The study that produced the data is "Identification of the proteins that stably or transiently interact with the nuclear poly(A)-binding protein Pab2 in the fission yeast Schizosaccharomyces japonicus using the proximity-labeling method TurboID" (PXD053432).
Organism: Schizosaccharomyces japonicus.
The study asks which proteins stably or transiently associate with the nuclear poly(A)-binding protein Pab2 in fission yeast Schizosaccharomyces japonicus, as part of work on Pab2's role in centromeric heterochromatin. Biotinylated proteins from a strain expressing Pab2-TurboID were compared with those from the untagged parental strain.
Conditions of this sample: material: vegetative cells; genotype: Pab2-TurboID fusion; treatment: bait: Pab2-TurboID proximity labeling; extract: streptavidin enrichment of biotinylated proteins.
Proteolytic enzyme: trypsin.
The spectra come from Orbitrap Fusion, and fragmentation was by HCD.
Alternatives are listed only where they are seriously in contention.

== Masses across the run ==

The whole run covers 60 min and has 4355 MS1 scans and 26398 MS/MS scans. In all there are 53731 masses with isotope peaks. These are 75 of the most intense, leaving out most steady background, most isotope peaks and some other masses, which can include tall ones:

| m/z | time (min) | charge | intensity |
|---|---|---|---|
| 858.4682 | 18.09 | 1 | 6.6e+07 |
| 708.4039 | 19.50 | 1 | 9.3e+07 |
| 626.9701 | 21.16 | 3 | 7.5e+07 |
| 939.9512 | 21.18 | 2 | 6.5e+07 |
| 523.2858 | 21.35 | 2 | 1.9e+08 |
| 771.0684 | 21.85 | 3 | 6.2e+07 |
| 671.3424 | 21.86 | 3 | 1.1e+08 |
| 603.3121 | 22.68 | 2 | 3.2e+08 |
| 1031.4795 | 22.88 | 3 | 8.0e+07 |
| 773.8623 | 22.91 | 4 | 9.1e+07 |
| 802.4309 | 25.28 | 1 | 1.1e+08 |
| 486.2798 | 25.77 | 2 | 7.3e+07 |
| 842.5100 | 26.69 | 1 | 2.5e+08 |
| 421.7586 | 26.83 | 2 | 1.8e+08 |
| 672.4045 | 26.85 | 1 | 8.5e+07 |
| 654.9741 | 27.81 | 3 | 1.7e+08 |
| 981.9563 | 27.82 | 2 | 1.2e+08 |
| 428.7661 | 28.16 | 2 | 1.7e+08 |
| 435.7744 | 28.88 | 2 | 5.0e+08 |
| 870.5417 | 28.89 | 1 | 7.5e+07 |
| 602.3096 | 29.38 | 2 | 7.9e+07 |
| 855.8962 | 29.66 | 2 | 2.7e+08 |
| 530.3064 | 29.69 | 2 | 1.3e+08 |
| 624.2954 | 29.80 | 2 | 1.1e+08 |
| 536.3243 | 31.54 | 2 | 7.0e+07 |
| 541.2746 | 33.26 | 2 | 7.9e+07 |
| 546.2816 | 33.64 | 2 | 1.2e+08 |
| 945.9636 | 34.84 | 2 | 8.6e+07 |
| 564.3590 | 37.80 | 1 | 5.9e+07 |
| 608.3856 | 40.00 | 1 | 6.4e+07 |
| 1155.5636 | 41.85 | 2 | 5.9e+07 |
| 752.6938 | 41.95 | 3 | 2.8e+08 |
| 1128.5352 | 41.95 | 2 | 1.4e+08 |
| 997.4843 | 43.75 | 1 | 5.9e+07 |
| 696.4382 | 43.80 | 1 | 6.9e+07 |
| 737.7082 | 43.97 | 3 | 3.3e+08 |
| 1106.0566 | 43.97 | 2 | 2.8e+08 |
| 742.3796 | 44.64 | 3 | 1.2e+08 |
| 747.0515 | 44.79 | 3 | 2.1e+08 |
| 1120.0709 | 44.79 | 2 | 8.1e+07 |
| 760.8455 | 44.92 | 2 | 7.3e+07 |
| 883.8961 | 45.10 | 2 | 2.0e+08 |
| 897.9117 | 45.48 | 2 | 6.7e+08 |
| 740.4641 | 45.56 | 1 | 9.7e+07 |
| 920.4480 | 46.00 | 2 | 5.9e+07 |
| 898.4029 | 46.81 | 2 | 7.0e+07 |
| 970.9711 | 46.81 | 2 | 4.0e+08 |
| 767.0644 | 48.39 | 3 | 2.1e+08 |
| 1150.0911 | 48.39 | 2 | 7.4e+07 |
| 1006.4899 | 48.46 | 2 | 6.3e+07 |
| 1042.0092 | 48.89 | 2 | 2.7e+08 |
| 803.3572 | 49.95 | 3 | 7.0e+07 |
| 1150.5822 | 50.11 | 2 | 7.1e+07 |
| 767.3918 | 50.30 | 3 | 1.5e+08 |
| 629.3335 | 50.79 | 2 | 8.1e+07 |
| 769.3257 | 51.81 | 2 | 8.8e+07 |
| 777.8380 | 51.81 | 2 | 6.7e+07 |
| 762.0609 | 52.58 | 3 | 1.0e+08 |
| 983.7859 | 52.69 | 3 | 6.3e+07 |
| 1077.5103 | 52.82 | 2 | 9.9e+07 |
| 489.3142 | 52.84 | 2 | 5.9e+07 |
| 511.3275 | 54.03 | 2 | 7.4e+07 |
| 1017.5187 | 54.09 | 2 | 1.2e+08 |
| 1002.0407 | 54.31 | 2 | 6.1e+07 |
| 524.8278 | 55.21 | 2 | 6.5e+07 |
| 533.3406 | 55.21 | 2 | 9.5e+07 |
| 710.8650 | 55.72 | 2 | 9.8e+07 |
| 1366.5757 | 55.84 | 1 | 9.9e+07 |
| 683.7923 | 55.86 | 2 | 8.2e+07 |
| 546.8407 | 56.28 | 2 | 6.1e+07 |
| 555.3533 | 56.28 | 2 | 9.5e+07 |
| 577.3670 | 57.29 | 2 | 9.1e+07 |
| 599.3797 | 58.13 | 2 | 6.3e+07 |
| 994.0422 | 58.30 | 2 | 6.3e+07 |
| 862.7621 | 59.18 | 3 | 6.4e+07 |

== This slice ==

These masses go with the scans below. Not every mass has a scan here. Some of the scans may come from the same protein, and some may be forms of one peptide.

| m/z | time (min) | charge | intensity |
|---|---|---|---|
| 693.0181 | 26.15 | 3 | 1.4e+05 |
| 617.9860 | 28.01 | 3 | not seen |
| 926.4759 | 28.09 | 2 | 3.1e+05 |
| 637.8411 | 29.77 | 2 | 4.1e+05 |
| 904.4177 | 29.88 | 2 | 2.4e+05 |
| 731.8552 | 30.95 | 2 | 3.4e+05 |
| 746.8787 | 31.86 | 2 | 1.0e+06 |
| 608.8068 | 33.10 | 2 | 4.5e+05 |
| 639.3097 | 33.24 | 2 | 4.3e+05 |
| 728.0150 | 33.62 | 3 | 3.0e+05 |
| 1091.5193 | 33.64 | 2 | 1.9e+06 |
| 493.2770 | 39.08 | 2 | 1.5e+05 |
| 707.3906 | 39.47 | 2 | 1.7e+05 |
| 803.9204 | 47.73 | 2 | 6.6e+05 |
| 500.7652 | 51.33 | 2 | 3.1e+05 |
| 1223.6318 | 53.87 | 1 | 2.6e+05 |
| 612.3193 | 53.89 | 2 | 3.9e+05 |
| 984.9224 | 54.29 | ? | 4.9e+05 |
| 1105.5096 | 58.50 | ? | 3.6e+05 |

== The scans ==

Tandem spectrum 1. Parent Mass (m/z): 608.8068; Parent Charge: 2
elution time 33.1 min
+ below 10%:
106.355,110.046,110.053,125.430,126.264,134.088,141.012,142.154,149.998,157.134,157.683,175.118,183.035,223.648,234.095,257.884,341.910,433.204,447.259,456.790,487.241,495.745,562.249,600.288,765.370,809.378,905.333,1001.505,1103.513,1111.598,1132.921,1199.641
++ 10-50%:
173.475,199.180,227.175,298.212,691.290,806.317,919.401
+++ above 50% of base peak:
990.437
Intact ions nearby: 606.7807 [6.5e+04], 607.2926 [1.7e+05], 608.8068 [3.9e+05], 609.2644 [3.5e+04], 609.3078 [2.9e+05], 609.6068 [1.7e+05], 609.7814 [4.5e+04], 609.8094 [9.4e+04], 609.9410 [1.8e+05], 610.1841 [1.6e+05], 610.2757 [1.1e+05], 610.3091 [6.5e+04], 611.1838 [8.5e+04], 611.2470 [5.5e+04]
Assignment: LLALDEEEER
Confidence: 99%
From: Nucleolar GTP-binding protein 1 (nog1, B6K864)
Fragment ions: 175.118 is y1, 433.204 is y3, 562.249 is y4, 691.290 is y5, 806.317 is y6, 919.401 is y7, 990.437 is y8, 1103.513 is y9, 227.175 is b2, 298.212 is b3, 199.180 is a2, 600.288 is precursor-NH3++

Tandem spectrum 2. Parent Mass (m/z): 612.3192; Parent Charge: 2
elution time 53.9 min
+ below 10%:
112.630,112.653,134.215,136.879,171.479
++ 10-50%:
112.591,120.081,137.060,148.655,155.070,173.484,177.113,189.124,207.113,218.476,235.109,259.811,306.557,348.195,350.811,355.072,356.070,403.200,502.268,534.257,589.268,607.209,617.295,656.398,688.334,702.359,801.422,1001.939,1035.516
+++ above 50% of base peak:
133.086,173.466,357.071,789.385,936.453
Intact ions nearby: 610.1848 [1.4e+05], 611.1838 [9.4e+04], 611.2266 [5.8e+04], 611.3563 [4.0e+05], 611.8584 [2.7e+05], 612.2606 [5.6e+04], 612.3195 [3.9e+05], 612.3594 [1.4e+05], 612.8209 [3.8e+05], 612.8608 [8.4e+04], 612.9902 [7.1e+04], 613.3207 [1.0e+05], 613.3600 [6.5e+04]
Assignment: AYLADPSAFVVA
Confidence: 99%
From: 60S acidic ribosomal protein P0 (rpp0, B6K7X3)
Fragment ions: 189.124 is y2, 235.109 is b2, 348.195 is b3, 534.257 is b5, 789.385 is b8, 936.453 is b9, 1035.516 is b10, 207.113 is a2, 403.200 is int PSAF, 502.268 is int PSAFV, 120.081 is F immonium

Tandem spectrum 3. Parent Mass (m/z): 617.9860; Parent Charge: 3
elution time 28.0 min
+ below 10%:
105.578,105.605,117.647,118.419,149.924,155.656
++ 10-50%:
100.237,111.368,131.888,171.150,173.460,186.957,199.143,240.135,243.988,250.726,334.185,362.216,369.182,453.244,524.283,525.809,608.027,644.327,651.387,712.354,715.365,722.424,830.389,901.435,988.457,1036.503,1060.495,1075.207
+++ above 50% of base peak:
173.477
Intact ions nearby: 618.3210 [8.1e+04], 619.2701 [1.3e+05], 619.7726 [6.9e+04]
Assignment: VVAAAPAAAAASADAPAAEEK
Confidence: 90%
From: 60S acidic ribosomal protein P0 (rpp0, B6K7X3)
Fragment ions: 644.327 is y6, 715.365 is y7, 830.389 is y8, 901.435 is y9, 988.457 is y10, 199.143 is b2, 651.387 is b8, 722.424 is b9, 171.150 is a2, 240.135 is int AAP, 453.244 is int PAAAAA

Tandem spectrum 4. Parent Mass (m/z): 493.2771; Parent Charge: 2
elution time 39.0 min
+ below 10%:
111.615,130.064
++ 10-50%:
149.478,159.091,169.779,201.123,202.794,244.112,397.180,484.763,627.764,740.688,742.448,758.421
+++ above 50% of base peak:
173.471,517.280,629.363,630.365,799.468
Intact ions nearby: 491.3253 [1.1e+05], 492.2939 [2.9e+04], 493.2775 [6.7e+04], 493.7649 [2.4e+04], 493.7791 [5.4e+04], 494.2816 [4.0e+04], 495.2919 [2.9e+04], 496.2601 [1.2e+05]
Assignment: WGLGPQSLK
Confidence: 90%
From: H/ACA ribonucleoprotein complex subunit CBF5 (cbf5, B6K7N7)
Fragment ions: 629.363 is y6, 742.448 is y7, 799.468 is y8, 244.112 is b2, 484.763 is precursor-NH3++, 201.123 is int SL, 159.091 is W immonium

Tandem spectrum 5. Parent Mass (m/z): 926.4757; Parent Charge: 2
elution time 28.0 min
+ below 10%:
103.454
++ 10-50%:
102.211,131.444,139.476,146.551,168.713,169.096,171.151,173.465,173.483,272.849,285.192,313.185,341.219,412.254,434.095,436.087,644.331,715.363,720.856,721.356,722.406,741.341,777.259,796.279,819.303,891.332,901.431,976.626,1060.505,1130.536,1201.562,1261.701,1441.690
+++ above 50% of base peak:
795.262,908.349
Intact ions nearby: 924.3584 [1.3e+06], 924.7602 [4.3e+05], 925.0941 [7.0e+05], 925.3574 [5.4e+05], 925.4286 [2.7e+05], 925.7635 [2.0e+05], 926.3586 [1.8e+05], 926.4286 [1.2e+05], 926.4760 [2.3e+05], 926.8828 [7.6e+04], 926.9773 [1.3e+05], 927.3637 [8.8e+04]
Same neutral mass as scan 3, at another charge and at about the same time. The peaks in common include scan 3's y6, y7 and y9.
Assignment: VVAAAPAAAAASADAPAAEEK
Confidence: 90%
From: 60S acidic ribosomal protein P0 (rpp0, B6K7X3)
Fragment ions: 644.331 is y6, 715.363 is y7, 901.431 is y9, 1130.536 is y12, 1201.562 is y13, 720.856 is y16++, 341.219 is b4, 412.254 is b5, 722.406 is b9, 171.151 is a2, 313.185 is int VAAA

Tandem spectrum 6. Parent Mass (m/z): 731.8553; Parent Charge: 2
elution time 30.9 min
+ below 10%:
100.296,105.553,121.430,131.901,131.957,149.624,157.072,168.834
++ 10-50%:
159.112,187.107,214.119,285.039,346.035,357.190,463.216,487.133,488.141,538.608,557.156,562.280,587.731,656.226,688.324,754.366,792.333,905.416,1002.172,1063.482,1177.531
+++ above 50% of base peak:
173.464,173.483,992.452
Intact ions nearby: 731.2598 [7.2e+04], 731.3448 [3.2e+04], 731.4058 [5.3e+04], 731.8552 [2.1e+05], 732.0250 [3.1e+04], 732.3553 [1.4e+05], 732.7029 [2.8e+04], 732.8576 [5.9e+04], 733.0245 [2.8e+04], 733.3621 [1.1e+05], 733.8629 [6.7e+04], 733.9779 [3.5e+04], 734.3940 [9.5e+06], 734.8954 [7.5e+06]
Assignment: SVVNASLDDVSNDK
Confidence: 99%
From: Iron-sensing transcription factor Fep1 (fep1, B6JWL5)
Fragment ions: 463.216 is y4, 562.280 is y5, 792.333 is y7, 905.416 is y8, 992.452 is y9, 1063.482 is y10, 1177.531 is y11, 187.107 is b2, 159.112 is a2, 214.119 is int VN

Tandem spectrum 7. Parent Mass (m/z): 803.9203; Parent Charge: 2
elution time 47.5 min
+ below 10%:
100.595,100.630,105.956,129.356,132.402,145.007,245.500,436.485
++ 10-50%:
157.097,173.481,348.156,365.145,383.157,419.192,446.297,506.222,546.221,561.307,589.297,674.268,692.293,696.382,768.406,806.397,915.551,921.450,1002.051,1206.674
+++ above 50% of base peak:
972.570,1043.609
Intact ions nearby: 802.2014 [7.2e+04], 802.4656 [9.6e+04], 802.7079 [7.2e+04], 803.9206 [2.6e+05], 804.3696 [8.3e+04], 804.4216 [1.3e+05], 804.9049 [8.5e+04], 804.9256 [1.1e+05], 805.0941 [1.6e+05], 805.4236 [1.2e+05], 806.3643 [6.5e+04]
Assignment: (+42.01)-SSPSYAGLPTSALSVK
Confidence: 90%
From: Transcription initiation factor IIB (sua7, B6JY64)
Fragment ions: 446.297 is y4, 915.551 is y9, 972.570 is y10, 1043.609 is y11, 1206.674 is y12, 692.293 is b7, 383.157 is b4-H2O, 546.221 is b5-H2O, 348.156 is int PSY, 419.192 is int PSYA, 589.297 is int PSYAGL

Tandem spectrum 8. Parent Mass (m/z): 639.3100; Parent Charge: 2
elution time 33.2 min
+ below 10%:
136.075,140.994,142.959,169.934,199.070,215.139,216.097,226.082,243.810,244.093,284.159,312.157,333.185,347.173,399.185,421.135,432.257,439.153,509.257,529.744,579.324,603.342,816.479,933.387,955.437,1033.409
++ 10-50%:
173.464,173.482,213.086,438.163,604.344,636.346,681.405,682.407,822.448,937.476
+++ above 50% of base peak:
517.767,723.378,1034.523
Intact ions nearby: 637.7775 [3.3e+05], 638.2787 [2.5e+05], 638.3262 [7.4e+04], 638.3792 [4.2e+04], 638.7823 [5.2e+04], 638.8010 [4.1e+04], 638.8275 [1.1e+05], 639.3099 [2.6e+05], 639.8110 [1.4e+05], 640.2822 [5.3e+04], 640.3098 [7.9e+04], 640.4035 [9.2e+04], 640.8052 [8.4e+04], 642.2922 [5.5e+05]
Assignment: ENPDVSGFVSAR
Confidence: 99%
From: Iron-sensing transcription factor Fep1 (fep1, B6JWL5)
Fragment ions: 333.185 is y3, 432.257 is y4, 579.324 is y5, 636.346 is y6, 723.378 is y7, 822.448 is y8, 937.476 is y9, 1034.523 is y10, 517.767 is y10++, 244.093 is b2, 509.257 is y10-NH3++, 226.082 is b2-H2O, 438.163 is b4-H2O, 216.097 is a2, 213.086 is int PD, 312.157 is int PDV, 399.185 is int PDVS

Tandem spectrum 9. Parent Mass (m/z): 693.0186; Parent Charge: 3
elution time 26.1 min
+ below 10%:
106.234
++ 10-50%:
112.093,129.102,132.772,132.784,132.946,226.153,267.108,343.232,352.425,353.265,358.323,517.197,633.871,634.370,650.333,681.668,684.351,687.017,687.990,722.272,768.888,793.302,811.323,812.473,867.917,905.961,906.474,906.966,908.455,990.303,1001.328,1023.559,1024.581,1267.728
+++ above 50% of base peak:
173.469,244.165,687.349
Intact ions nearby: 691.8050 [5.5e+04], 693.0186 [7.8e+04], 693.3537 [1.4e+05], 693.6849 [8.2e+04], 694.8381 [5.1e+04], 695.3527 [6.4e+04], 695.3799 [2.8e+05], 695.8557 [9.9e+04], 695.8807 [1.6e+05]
Assignment: EHADTDAAPAGTKPC(+57.02)IVVPK
Confidence: 90%
From: Uncharacterized protein (SJAG_03304, B6K3W2)
Fragment ions: 244.165 is y2, 343.232 is y3, 812.473 is y7, 633.871 is y12++, 905.961 is y18++, 267.108 is b2, 811.323 is b8, 867.917 is b17++, 129.102 is y1-H2O, 226.153 is y2-H2O, 1024.581 is y9-NH3, 722.272 is b7-H2O, 793.302 is b8-H2O, 908.455 is b18-H2O++, 687.017 is precursor-H2O+++, 687.349 is precursor-NH3+++

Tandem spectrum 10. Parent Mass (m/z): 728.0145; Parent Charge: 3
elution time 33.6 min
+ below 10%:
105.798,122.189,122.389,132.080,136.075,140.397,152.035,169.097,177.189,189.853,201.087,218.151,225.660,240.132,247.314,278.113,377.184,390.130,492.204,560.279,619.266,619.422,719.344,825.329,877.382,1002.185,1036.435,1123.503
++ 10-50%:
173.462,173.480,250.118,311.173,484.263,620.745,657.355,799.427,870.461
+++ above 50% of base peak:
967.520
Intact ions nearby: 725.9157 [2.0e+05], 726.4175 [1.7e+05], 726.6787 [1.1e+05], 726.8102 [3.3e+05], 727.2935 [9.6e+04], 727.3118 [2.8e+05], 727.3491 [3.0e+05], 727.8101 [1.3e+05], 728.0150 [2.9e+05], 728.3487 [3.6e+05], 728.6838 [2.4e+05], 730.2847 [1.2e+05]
Assignment: NYVDYSTAEATPAAAPAAAEAK
Confidence: 90%
From: H/ACA ribonucleoprotein complex subunit CBF5 (cbf5, B6K7N7)
Fragment ions: 218.151 is y2, 657.355 is y7, 799.427 is y9, 870.461 is y10, 967.520 is y11, 484.263 is y11++, 278.113 is b2, 377.184 is b3, 492.204 is b4, 250.118 is a2, 169.097 is int PA, 201.087 is int AE, 240.132 is int PAA, 311.173 is int PAAA, 136.075 is Y immonium

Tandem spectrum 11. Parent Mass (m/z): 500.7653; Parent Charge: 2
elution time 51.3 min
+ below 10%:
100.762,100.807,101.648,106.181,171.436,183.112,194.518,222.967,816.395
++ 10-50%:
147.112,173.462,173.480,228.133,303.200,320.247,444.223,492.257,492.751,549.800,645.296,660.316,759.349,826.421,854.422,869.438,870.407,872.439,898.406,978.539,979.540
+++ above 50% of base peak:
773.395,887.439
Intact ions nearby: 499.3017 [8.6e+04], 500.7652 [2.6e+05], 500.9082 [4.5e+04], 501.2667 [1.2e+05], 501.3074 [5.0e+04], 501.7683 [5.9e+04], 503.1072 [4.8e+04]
Assignment: unidentified

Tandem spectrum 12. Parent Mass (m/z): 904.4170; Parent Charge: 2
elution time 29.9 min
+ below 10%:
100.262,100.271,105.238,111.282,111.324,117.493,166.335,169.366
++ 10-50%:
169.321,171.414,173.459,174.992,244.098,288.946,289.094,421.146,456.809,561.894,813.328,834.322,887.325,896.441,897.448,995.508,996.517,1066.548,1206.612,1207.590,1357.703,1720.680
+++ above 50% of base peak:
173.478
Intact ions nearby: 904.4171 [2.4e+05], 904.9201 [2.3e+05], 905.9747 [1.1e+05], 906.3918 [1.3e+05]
Assignment: TTTVLNHEVAGTYC(+57.02)QN
Confidence: 85%
Alternative assignments: none of these [15%]
From: Iron-sensing transcription factor Fep1 (fep1, B6JWL5)
Fragment ions: 421.146 is y3, 813.328 is y7, 896.441 is b8, 995.508 is b9, 1066.548 is b10, 1206.612 is b12-H2O, 1207.590 is b12-NH3

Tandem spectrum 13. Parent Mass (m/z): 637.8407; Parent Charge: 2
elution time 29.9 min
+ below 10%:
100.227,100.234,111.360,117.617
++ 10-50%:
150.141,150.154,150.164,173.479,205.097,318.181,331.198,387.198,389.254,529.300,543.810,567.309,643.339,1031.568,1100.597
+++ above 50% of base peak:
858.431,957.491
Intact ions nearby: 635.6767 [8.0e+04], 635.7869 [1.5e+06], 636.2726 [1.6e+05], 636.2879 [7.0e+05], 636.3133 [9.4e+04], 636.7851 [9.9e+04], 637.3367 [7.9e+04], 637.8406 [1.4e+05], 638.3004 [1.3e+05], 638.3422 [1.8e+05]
Assignment: FGLVSQNPTPSK
Confidence: 99%
From: Uncharacterized protein (SJAG_03304, B6K3W2)
Fragment ions: 331.198 is y3, 529.300 is y5, 643.339 is y6, 858.431 is y8, 957.491 is y9, 205.097 is b2, 318.181 is b3

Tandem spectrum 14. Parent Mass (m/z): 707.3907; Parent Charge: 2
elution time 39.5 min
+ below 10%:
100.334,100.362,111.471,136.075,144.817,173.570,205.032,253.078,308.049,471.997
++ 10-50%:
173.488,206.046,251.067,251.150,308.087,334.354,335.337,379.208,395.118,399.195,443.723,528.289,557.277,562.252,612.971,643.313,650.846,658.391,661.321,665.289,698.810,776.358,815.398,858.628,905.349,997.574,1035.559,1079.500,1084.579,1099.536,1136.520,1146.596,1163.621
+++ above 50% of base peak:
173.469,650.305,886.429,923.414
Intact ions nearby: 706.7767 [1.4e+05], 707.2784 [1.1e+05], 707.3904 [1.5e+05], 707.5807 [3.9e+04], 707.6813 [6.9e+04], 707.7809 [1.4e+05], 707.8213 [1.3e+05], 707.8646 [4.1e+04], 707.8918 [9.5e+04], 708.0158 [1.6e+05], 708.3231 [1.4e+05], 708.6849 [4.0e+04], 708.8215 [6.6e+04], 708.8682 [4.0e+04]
Assignment: LHQVEYALEAIK
Confidence: 50%
Alternative assignments: none of these [50%]
From: Proteasome subunit alpha type (pre5, B6K6M1), if the peptide is right
Fragment ions: 1035.559 is y9, 1163.621 is y10, 650.846 is y11++, 251.150 is b2, 379.208 is b3, 1146.596 is y10-NH3, 136.075 is Y immonium

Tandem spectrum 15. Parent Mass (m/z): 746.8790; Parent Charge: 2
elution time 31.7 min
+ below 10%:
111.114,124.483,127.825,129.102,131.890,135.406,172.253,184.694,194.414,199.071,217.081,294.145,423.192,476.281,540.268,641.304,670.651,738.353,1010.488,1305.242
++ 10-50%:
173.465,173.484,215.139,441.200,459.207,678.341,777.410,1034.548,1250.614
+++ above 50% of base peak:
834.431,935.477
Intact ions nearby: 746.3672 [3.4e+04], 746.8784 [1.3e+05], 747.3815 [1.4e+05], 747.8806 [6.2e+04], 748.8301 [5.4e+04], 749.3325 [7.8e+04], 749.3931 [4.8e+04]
Assignment: EISEVTGVSDSTIR
Confidence: 99%
From: Transcription initiation factor IIB (sua7, B6JY64)
Fragment ions: 476.281 is y4, 678.341 is y6, 777.410 is y7, 834.431 is y8, 935.477 is y9, 1034.548 is y10, 1250.614 is y12, 459.207 is b4, 441.200 is b4-H2O, 540.268 is b5-H2O, 215.139 is a2, 199.071 is int SE-H2O, 217.081 is int SE

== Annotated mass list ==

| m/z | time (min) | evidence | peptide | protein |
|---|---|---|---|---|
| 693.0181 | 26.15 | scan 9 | EHADTDAAPAGTKPC(+57.02)IVVPK | Uncharacterized protein (B6K3W2) |
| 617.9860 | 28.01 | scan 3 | VVAAAPAAAAASADAPAAEEK | rpp0 |
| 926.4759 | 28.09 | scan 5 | VVAAAPAAAAASADAPAAEEK | rpp0 |
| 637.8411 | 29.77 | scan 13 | FGLVSQNPTPSK | Uncharacterized protein (B6K3W2) |
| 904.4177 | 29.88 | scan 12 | TTTVLNHEVAGTYC(+57.02)QN | fep1 |
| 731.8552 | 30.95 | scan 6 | SVVNASLDDVSNDK | fep1 |
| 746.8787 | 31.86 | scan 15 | EISEVTGVSDSTIR | sua7 |
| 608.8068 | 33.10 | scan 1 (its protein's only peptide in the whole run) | LLALDEEEER | nog1 (rests on one peptide) |
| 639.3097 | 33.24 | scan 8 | ENPDVSGFVSAR | fep1 |
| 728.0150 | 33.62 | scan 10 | NYVDYSTAEATPAAAPAAAEAK | cbf5 |
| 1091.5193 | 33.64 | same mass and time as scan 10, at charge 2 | NYVDYSTAEATPAAAPAAAEAK | cbf5 |
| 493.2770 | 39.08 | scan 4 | WGLGPQSLK | cbf5 |
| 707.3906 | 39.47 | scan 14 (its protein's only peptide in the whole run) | LHQVEYALEAIK (only a guess) | pre5, if the peptide is right (rests on one peptide) |
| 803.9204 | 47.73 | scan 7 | (+42.01)-SSPSYAGLPTSALSVK | sua7 |
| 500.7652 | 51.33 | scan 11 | no label | - |
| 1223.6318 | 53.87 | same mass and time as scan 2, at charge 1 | AYLADPSAFVVA | rpp0 |
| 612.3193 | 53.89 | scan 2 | AYLADPSAFVVA | rpp0 |
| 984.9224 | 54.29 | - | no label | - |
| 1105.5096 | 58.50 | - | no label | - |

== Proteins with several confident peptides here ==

- Scans 2, 3 and 5: 2 peptides of 60S acidic ribosomal protein P0 (rpp0, B6K7X3). These scans cover residues 265-294 of its 311 residues.
- Scans 4 and 10: 2 peptides of H/ACA ribonucleoprotein complex subunit CBF5 (cbf5, B6K7N7). These scans cover residues 355-363 and 390-411 of its 478 residues.
- Scans 6, 8 and 12: 3 peptides of Iron-sensing transcription factor Fep1 (fep1, B6JWL5). These scans cover residues 110-121, 167-182 and 301-314 of its 519 residues.
- Scans 7 and 15: 2 peptides of Transcription initiation factor IIB (sua7, B6JY64). These scans cover residues 2-17 and 294-307 of its 339 residues.
- Scans 9 and 13: 2 peptides of Uncharacterized protein (SJAG_03304, B6K3W2). These scans cover residues 101-112 and 118-137 of its 448 residues.